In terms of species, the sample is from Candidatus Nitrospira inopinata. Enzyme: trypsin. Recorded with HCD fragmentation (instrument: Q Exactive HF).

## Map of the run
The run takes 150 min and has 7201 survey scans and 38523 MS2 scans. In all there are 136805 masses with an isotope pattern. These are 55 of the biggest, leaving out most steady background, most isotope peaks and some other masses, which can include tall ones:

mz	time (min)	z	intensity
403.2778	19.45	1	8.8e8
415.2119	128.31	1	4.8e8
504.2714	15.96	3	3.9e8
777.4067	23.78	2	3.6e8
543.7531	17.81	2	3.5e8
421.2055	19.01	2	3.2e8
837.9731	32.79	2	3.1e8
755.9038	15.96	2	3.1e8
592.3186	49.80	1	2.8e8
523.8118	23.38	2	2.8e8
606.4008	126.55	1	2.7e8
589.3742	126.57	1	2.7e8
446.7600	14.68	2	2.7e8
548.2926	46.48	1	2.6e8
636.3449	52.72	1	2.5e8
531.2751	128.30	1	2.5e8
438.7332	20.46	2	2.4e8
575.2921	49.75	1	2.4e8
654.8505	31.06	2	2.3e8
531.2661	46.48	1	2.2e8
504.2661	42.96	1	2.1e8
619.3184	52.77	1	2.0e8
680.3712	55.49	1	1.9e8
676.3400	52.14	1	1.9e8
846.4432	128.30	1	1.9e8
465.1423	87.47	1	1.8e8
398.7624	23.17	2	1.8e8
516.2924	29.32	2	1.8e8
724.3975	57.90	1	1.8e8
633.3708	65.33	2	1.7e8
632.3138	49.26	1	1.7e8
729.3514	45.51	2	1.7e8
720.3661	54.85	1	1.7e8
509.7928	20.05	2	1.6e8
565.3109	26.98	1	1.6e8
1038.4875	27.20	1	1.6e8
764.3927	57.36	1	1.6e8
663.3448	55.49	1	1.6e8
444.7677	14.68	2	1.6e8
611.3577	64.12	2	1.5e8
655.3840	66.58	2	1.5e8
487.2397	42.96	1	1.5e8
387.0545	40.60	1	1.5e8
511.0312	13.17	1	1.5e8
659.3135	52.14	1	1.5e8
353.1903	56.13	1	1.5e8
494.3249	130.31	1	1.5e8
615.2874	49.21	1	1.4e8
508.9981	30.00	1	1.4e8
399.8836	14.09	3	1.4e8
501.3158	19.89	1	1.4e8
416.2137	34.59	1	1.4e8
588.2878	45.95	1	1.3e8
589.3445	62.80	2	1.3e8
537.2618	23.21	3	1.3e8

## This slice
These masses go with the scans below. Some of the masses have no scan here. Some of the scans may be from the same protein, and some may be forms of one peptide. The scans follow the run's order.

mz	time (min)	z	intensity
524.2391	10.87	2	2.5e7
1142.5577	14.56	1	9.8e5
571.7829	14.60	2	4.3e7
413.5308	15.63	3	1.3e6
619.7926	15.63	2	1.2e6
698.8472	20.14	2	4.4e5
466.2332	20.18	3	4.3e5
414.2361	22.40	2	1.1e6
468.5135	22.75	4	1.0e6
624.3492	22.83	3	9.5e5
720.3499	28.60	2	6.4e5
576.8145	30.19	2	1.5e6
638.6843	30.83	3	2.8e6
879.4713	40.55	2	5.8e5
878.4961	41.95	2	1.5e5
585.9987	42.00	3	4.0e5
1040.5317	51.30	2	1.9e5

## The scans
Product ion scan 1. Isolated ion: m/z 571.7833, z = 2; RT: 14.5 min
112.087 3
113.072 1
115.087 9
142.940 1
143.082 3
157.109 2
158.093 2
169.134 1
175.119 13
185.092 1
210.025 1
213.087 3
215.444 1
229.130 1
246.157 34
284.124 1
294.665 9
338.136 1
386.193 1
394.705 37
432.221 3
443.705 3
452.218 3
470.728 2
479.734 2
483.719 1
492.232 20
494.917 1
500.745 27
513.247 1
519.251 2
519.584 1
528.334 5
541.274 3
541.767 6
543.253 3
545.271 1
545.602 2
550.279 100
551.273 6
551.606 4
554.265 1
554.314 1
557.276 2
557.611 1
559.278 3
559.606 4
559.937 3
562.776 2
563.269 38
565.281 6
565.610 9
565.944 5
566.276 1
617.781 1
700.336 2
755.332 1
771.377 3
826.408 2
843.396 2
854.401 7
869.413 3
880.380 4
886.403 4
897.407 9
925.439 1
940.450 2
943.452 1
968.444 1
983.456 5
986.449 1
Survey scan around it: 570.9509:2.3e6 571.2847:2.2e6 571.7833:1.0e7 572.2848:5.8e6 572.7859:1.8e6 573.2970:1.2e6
Sequences that fit: {"[Carbamyl]-VPDAERGEAR": "strong, 85%"}
Protein: Cytochrome c domain-containing protein (NITINOP_3148, A0A0S4KY46, Candidatus Nitrospira)
Peak identities:
112.09: R-NH3 immonium
115.09: a1+
143.08: b1+
157.11: y1-H2O+
158.09: y1-NH3+
175.12: y1+
185.09: int. PD-CO
213.09: int. PD
229.13: y2-NH3+
246.16: y2+
284.12: int. PDA
294.67: y5++
386.19: y7-NH3++
394.71: y7++
432.22: y4+
443.71: y8-NH3++
452.22: y8++
492.23: y9-NH3++
500.75: y9++
562.78: parent-H2O++
563.27: parent-NH3++
700.34: y6-NH3+
771.38: y7-NH3+
869.41: a8+
880.38: b8-NH3+
886.40: y8-NH3+
897.41: b8+
940.45: a9+
968.44: b9+
983.46: y9-NH3+

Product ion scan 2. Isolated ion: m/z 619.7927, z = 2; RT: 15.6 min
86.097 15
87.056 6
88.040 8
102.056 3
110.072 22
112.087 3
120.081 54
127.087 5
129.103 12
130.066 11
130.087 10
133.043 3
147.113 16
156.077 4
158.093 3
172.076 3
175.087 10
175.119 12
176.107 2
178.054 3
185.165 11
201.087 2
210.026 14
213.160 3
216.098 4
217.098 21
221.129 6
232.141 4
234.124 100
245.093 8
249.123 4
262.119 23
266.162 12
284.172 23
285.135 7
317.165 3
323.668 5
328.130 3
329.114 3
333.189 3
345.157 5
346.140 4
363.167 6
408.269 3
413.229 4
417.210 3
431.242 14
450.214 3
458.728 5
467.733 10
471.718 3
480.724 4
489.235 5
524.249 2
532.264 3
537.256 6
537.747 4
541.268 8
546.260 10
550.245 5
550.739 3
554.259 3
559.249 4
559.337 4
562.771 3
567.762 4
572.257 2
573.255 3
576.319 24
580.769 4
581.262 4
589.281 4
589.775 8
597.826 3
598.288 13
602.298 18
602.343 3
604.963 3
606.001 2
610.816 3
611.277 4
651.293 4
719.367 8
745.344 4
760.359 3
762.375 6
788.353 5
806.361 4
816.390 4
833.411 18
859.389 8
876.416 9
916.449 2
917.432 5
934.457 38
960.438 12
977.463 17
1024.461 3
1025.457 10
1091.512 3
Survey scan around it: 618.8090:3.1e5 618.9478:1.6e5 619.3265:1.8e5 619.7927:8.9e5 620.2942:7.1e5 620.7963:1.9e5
Sequences that fit: {"NFTNC[Carbamidomethyl]K[Carbamyl]FHK": "strong, 90%"}
Protein: Cytochrome c domain-containing protein (NITINOP_3148, A0A0S4KY46, Candidatus Nitrospira)
Peak identities:
87.06: a1+
110.07: H immonium
120.08: F immonium
129.10: y1-H2O+
130.09: y1-NH3+
133.04: C(cam) immonium
147.11: y1+
216.10: int. TN
221.13: int. FT-CO
234.12: a2+
245.09: b2-NH3+
249.12: int. FT
262.12: b2+
266.16: y2-H2O+
284.17: y2+
285.14: int. FH
345.16: b3-H2O+
346.14: b3-NH3+
363.17: b3+
413.23: y3-H2O+
431.24: y3+
480.72: y7-NH3++
489.24: y7++
554.26: y8-NH3++
562.77: y8++
602.34: y4+
611.28: parent-NH3++
745.34: y5-NH3+
762.38: y5+
859.39: y6-NH3+
876.42: y6+
960.44: y7-NH3+
977.46: y7+

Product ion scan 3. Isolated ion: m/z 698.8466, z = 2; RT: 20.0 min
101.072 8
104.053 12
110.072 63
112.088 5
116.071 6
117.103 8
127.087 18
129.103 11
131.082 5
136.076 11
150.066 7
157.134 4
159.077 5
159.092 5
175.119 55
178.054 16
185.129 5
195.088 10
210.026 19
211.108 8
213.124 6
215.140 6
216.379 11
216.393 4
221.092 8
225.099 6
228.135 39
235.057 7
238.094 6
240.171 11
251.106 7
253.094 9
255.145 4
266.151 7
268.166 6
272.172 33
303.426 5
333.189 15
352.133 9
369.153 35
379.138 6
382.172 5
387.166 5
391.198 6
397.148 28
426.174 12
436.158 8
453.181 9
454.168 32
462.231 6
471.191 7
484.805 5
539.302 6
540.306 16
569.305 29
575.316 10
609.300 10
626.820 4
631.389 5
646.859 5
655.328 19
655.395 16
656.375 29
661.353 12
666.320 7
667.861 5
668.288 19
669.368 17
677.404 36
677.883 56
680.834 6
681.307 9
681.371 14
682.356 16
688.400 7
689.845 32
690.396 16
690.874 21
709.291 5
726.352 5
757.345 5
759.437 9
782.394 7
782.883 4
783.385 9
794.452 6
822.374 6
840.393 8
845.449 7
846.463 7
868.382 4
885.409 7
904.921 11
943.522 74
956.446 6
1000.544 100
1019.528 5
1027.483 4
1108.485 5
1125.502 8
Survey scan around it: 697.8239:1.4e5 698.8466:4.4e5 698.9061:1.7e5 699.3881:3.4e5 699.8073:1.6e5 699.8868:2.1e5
Sequences that fit: {"GSDHGPSAILEASR": "very strong, 99%"}
Protein: Agmatinase (speB, A0A0S4KNX8, Candidatus Nitrospira)
Peak identities:
110.07: H immonium
112.09: R-NH3 immonium
175.12: y1+
333.19: y3+
369.15: a4+
379.14: b4-H2O+
397.15: b4+
426.17: a5+
436.16: b5-H2O+
454.17: b5+
462.23: y4+
569.31: y11++
575.32: y5+
626.82: y12++
688.40: y6+
689.85: parent-H2O++
709.29: b8+
759.44: y7+
822.37: b9+
846.46: y8+
943.52: y9+
1000.54: y10+

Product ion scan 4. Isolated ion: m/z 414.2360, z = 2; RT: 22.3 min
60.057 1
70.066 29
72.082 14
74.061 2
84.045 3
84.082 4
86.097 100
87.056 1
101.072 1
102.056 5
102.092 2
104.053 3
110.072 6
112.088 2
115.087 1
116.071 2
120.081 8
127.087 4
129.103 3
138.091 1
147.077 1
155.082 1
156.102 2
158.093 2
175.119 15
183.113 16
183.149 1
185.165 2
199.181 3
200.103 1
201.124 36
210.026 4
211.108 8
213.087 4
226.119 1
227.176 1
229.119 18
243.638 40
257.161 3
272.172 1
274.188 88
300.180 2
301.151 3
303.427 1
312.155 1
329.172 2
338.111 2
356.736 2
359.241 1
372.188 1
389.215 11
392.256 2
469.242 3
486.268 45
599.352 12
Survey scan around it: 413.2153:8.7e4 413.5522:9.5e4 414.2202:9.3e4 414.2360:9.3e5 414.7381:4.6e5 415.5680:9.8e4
Sequences that fit: {"EVLPDVR": "very strong, 99%"}
Protein: Small ribosomal subunit protein uS7 (rpsG, A0A0S4KQJ0, Candidatus Nitrospira)
Peak identities:
70.07: P immonium
72.08: V immonium
84.05: E-H2O immonium
86.10: L/I immonium
102.06: a1+
112.09: R-NH3 immonium
158.09: y1-NH3+
175.12: y1+
201.12: a2+
211.11: b2-H2O+
213.09: int. PD
229.12: b2+
243.64: y4++
257.16: y2-NH3+
274.19: y2+
300.18: y5++
312.16: int. PDV
372.19: y3-NH3+
389.22: y3+
469.24: y4-NH3+
486.27: y4+
599.35: y5+

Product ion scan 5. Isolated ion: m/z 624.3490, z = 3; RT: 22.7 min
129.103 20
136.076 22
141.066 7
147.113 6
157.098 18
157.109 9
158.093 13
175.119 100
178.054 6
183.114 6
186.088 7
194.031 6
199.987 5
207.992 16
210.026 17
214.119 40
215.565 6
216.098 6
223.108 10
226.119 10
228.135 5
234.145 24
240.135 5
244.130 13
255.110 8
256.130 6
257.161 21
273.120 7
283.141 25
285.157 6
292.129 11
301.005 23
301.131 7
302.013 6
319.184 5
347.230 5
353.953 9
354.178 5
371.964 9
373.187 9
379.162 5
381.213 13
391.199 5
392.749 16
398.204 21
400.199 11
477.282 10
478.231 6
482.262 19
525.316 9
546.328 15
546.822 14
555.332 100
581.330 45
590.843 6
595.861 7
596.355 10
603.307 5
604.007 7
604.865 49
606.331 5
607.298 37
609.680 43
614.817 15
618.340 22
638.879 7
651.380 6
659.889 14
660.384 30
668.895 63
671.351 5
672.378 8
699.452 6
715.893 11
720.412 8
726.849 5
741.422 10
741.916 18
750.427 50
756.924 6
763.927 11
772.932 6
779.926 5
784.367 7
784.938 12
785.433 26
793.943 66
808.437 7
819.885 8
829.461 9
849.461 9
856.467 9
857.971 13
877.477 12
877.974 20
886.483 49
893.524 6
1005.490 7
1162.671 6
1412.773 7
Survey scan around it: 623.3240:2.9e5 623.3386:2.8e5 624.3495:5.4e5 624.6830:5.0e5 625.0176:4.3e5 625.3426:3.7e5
Sequences that fit: {"VGGASYQVPVEIRPSRR": "very strong, 99%"}
Protein: Small ribosomal subunit protein uS7 (rpsG, A0A0S4KQJ0, Candidatus Nitrospira)
Peak identities:
129.10: a2+
136.08: Y immonium
157.10: b2+
157.11: y1-H2O+
158.09: y1-NH3+
175.12: y1+
186.09: int. GGA
214.12: b3+
216.10: int. GAS
228.14: int. QV
257.16: a4+
273.12: int. GGAS
285.16: b4+
292.13: int. YQ
354.18: b5-H2O+
379.16: int. SYQ
391.20: int. YQV
392.75: y6++
478.23: int. SYQV
546.33: y9-H2O++
546.82: y9-NH3++
555.33: y9++
595.86: y10-H2O++
596.36: y10-NH3++
604.87: y10++
618.34: parent-H2O+++
659.89: y11-H2O++
660.38: y11-NH3++
668.90: y11++
741.42: y12-H2O++
741.92: y12-NH3++
750.43: y12++
784.94: y13-H2O++
785.43: y13-NH3++
793.94: y13++
829.46: y14++
849.46: y15-NH3++
857.97: y15++
877.48: y16-H2O++
877.97: y16-NH3++
886.48: y16++

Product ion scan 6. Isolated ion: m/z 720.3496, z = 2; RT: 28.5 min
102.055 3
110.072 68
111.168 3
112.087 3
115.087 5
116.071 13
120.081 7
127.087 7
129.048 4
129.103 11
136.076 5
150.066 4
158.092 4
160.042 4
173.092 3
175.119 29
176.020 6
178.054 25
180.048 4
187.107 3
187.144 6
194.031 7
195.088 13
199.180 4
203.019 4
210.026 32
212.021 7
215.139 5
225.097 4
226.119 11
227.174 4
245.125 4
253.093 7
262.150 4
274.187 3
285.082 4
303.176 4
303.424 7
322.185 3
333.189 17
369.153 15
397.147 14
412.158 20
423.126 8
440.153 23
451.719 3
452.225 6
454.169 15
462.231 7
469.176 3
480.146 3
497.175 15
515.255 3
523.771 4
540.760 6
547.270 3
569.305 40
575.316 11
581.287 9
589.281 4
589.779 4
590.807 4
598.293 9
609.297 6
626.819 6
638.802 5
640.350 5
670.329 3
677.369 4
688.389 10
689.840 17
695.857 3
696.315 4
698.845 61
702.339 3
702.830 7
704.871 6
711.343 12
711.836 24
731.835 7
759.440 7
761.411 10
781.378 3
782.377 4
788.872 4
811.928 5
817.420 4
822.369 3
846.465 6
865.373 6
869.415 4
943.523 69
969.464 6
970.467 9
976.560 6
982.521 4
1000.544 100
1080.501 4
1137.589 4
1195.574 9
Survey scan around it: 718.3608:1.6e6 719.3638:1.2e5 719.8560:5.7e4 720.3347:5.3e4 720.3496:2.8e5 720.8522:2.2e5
Relative to scan 3, the neutral mass is about 43.01 Da heavier. The peaks in common include that scan's y4+, y5+, y7+, y8+, y9+, y10+, y11++ and y12++. Shifted by that mass: scan 3's b4+ to 440.15, b5+ to 497.18, b9+ to 865.37.
Sequences that fit: {"[Carbamyl]-GSDHGPSAILEASR": "strong, 85%"}
Protein: Agmatinase (speB, A0A0S4KNX8, Candidatus Nitrospira)
Peak identities:
102.06: E immonium
110.07: H immonium
112.09: R-NH3 immonium
158.09: y1-NH3+
175.12: y1+
195.09: int. HG
199.18: int. IL-CO
225.10: int. DH-CO
227.17: int. IL
245.13: y2-NH3+
253.09: int. DH
262.15: y2+
285.08: b3-H2O+
333.19: y3+
397.15: int. SDHG
412.16: a4+
440.15: b4+
462.23: y4+
497.18: b5+
569.31: y11++
575.32: y5+
589.78: b12++
626.82: y12++
670.33: y13++
711.34: parent-H2O++
711.84: parent-NH3++
759.44: y7+
846.47: y8+
865.37: b9+
943.52: y9+
1000.54: y10+

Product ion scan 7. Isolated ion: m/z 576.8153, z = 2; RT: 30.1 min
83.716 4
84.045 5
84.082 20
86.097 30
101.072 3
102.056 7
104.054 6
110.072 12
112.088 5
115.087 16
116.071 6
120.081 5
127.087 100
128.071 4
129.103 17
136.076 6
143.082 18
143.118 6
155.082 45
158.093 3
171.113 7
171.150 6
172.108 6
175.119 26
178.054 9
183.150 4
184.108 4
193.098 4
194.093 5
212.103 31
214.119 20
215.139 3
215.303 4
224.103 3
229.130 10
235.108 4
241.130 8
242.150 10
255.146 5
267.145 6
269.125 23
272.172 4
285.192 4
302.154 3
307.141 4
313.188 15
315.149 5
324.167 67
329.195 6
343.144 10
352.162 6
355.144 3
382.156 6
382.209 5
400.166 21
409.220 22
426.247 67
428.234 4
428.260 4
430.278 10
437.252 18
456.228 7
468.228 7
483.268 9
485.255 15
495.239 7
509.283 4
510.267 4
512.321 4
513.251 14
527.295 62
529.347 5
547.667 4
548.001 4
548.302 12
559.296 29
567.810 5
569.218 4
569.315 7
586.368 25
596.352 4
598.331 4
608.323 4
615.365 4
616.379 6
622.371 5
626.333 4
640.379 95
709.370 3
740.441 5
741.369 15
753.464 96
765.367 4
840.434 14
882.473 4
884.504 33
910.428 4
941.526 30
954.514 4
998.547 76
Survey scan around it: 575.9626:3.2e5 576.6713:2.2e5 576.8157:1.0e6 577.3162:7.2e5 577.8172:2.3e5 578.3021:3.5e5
Sequences that fit: {"GPGGMLLTPGPR": "very strong, 99%"}
Protein: Cytochrome c domain-containing protein (NITINOP_3148, A0A0S4KY46, Candidatus Nitrospira)
Peak identities:
86.10: L/I immonium
104.05: M immonium
112.09: R-NH3 immonium
127.09: a2+
155.08: b2+
158.09: y1-NH3+
175.12: y1+
184.11: a3+
194.09: b3-H2O+
212.10: b3+
215.14: int. LT
241.13: a4+
255.15: y2-NH3+
269.13: b4+
272.17: y2+
302.15: int. GML
329.20: y3+
343.14: int. PGGM
382.16: b5-H2O+
400.17: b5+
409.22: y4-NH3+
426.25: y4+
456.23: int. PGGML
485.26: a6+
495.24: b6-H2O+
509.28: y5-H2O+
510.27: y5-NH3+
513.25: b6+
527.30: y5+
548.30: y11++
567.81: parent-H2O++
569.32: int. PGGMLL
608.32: b7-H2O+
622.37: y6-H2O+
626.33: b7+
640.38: y6+
709.37: b8-H2O+
753.46: y7+
884.50: y8+
941.53: y9+
998.55: y10+

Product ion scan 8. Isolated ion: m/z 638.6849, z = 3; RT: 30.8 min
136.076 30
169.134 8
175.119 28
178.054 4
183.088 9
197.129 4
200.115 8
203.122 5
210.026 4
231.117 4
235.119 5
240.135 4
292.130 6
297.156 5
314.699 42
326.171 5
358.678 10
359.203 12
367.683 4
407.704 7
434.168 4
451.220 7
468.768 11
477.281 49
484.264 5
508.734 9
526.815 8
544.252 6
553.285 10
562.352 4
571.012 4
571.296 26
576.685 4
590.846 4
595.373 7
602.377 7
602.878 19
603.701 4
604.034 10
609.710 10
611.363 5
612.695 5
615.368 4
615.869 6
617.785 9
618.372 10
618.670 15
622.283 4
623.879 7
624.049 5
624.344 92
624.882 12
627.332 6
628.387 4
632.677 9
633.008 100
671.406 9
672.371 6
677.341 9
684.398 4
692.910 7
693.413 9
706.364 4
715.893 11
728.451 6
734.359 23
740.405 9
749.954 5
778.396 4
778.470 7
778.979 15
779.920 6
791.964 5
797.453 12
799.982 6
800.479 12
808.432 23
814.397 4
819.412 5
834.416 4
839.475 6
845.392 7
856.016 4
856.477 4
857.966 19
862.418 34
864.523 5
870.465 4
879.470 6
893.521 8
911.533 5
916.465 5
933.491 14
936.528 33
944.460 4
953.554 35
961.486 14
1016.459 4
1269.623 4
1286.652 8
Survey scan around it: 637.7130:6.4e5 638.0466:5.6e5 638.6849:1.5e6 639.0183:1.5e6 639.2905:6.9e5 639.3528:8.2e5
Sequences that fit: {"[Carbamyl]-RVGGASYQVPVEIRPSR": "moderate, 80%"}
Protein: Small ribosomal subunit protein uS7 (rpsG, A0A0S4KQJ0, Candidatus Nitrospira), if the peptide is right
Peak identities:
136.08: Y immonium
169.13: int. VP-CO
175.12: y1+
197.13: int. VP
200.12: b1+
292.13: int. YQ
314.70: y5++
326.17: int. PVE
358.68: b7-H2O++
359.20: y3+
367.68: b7++
468.77: y8-NH3++
477.28: y8++
484.26: b5+
526.82: y9++
553.29: b6-H2O+
571.30: b6+
590.85: y10++
611.36: y5-NH3+
628.39: y5+
632.68: parent-H2O+++
633.01: parent-NH3+++
672.37: y11++
706.36: a7+
715.89: y12++
734.36: b7+
740.41: y6-NH3+
779.92: y14++
808.43: y15++
839.48: y7-NH3+
845.39: b8-NH3+
857.97: y16++
862.42: b8+
870.47: b16++
933.49: a9+
936.53: y8-NH3+
944.46: b9-NH3+
953.55: y8+
961.49: b9+
1269.62: b12-NH3+
1286.65: b12+

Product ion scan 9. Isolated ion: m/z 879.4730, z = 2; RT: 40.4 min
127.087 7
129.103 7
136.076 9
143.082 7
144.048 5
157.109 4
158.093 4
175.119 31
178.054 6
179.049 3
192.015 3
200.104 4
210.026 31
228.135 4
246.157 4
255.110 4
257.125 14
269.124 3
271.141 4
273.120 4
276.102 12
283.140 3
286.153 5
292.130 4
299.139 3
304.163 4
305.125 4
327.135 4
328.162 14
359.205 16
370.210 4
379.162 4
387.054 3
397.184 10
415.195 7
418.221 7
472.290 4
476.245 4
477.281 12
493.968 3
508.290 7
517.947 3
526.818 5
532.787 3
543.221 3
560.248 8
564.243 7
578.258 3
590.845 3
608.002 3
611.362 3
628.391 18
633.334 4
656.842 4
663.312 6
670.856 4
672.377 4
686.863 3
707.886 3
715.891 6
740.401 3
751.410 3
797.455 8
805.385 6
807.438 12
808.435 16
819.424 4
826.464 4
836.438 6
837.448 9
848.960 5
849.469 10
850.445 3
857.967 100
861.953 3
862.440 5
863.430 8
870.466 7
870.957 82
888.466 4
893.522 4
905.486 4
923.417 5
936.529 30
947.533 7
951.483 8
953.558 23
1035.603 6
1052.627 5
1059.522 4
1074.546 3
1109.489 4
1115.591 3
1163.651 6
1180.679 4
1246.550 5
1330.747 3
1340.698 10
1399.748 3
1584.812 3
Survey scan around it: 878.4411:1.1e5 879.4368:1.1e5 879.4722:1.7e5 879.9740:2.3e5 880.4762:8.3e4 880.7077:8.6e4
Sequences that fit: {"[Carbamyl]-VGGASYQVPVEIRPSR": "strong, 90%"}
Protein: Small ribosomal subunit protein uS7 (rpsG, A0A0S4KQJ0, Candidatus Nitrospira)
Peak identities:
136.08: Y immonium
143.08: b1+
157.11: y1-H2O+
158.09: y1-NH3+
175.12: y1+
200.10: b2+
228.14: int. QV
257.13: b3+
273.12: int. GGAS
292.13: int. YQ
328.16: b4+
359.21: y3+
379.16: int. SYQ
397.18: b5-H2O+
415.20: b5+
477.28: y8++
526.82: y9++
560.25: b6-H2O+
578.26: b6+
590.85: y10++
611.36: y5-NH3+
628.39: y5+
672.38: y11++
715.89: y12++
740.40: y6-NH3+
751.41: y13++
805.39: b8+
808.44: y15++
870.47: parent-H2O++
870.96: parent-NH3++
936.53: y8-NH3+
953.56: y8+
1035.60: y9-NH3+
1052.63: y9+
1163.65: y10-NH3+
1180.68: y10+
1399.75: b13+

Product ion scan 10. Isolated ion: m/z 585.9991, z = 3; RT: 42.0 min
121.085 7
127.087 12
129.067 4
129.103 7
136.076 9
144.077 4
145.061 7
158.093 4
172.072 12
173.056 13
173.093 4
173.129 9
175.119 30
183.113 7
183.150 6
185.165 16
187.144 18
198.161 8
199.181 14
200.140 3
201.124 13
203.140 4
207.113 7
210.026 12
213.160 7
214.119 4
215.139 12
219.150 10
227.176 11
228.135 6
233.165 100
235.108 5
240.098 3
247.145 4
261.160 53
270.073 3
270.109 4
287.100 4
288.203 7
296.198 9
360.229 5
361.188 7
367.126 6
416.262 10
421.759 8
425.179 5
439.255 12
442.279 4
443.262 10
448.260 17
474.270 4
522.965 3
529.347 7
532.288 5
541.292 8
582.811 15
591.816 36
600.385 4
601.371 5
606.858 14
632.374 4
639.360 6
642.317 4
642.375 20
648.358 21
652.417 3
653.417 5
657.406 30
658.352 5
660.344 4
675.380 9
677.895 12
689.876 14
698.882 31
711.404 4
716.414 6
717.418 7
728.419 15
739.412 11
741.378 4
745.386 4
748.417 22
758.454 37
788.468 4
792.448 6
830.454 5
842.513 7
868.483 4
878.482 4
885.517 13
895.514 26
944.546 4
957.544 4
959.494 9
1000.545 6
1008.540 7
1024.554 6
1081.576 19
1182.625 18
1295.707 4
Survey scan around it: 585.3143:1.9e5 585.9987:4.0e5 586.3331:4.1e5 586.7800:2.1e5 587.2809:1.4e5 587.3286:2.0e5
Sequences that fit: {"FLVTLTGEHTGALGAIR": "very strong, 99%"}
Protein: Agmatinase (speB, A0A0S4KNX8, Candidatus Nitrospira)
Peak identities:
129.07: int. GA
158.09: y1-NH3+
173.13: int. VT-CO
175.12: y1+
183.11: int. VT-H2O
185.17: int. LV-CO
187.14: int. TL-CO
201.12: int. VT
213.16: int. LV
215.14: int. TL
233.17: a2+
261.16: b2+
288.20: y2+
360.23: b3+
416.26: y4+
425.18: int. TGEH
439.26: y9-H2O++
443.26: b4-H2O+
448.26: y9++
529.35: y5+
532.29: y11-H2O++
541.29: y11++
582.81: y12-H2O++
591.82: y12++
600.39: y6+
648.36: y13++
657.41: y7+
689.88: y14-H2O++
698.88: y14++
739.41: y15-H2O++
748.42: y15++
758.45: y8+
878.48: y9-NH3+
895.51: y9+
1024.55: y10+
1081.58: y11+
1182.63: y12+
1295.71: y13+

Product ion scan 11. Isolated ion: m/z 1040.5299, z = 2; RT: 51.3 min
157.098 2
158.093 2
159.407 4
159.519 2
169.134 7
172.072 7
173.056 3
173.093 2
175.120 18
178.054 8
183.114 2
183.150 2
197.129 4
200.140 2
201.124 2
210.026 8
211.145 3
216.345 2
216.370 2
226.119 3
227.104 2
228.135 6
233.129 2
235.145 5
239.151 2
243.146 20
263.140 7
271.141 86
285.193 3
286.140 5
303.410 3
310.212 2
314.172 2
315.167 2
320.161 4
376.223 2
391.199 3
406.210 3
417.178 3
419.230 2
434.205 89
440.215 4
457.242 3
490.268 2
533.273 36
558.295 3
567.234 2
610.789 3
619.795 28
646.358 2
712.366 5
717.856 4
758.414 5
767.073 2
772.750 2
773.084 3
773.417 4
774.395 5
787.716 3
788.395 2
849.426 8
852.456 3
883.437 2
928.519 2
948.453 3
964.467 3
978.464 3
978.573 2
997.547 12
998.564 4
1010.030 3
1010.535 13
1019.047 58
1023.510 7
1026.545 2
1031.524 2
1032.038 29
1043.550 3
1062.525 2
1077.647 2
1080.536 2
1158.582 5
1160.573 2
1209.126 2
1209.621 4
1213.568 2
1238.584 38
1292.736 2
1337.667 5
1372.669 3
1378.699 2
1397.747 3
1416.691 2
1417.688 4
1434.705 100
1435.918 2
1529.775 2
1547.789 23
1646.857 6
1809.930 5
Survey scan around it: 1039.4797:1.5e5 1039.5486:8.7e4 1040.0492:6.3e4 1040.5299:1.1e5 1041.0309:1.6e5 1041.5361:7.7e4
Sequences that fit: {"[Carbamyl]-AGVYVLPVPYEHTSSYVR": "strong, 90%"}
Protein: Agmatinase (speB, A0A0S4KNX8, Candidatus Nitrospira)
Peak identities:
157.10: int. GV
158.09: y1-NH3+
169.13: int. PV-CO
172.07: b2+
175.12: y1+
183.15: int. LP-CO
197.13: int. PV
211.15: int. LP
235.15: int. VY-CO
243.15: a3+
263.14: int. VY
271.14: b3+
310.21: int. VLP
320.16: int. GVY
376.22: int. YVL
406.21: a4+
419.23: int. GVYV
434.21: b4+
533.27: b5+
610.79: y10-H2O++
619.80: y10++
646.36: b6+
712.37: y6+
717.86: y12++
774.40: y13++
849.43: y7+
978.46: y8+
1031.52: parent-H2O++
1238.58: y10+
1416.69: y12-H2O+
1417.69: y12-NH3+
1434.71: y12+
1529.78: y13-H2O+
1547.79: y13+
1646.86: y14+
1809.93: y15+

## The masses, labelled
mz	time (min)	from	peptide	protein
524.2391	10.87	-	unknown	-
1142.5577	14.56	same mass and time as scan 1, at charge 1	[Carbamyl]-VPDAERGEAR	Cytochrome c domain-containing protein (A0A0S4KY46)
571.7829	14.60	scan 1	[Carbamyl]-VPDAERGEAR	Cytochrome c domain-containing protein (A0A0S4KY46)
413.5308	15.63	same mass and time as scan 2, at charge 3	NFTNC[Carbamidomethyl]K[Carbamyl]FHK	Cytochrome c domain-containing protein (A0A0S4KY46)
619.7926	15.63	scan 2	NFTNC[Carbamidomethyl]K[Carbamyl]FHK	Cytochrome c domain-containing protein (A0A0S4KY46)
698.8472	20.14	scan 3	GSDHGPSAILEASR	speB
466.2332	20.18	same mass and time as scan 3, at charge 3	GSDHGPSAILEASR	speB
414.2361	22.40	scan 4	EVLPDVR	rpsG
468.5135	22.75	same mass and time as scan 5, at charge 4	VGGASYQVPVEIRPSRR	rpsG
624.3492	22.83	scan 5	VGGASYQVPVEIRPSRR	rpsG
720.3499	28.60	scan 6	[Carbamyl]-GSDHGPSAILEASR	speB
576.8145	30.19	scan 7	GPGGMLLTPGPR	Cytochrome c domain-containing protein (A0A0S4KY46)
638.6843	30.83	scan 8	[Carbamyl]-RVGGASYQVPVEIRPSR (uncertain)	rpsG, if the peptide is right
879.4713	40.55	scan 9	[Carbamyl]-VGGASYQVPVEIRPSR	rpsG
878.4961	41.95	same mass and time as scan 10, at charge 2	FLVTLTGEHTGALGAIR	speB
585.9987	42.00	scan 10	FLVTLTGEHTGALGAIR	speB
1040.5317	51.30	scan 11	[Carbamyl]-AGVYVLPVPYEHTSSYVR	speB

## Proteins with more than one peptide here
- Scans 1, 2 and 7: 3 peptides of Cytochrome c domain-containing protein (NITINOP_3148, A0A0S4KY46, Candidatus Nitrospira). These scans cover residues 36-45 and 83-103 of its 152 residues.
- Scans 3, 6, 10 and 11: 3 peptides of Agmatinase (speB, A0A0S4KNX8, Candidatus Nitrospira). These scans cover residues 27-58 and 111-127 of its 316 residues.
- Scans 4, 5 and 9: 3 peptides of Small ribosomal subunit protein uS7 (rpsG, A0A0S4KQJ0, Candidatus Nitrospira). These scans cover residues 11-17 and 80-96 of its 156 residues. Scan 8 may belong here too.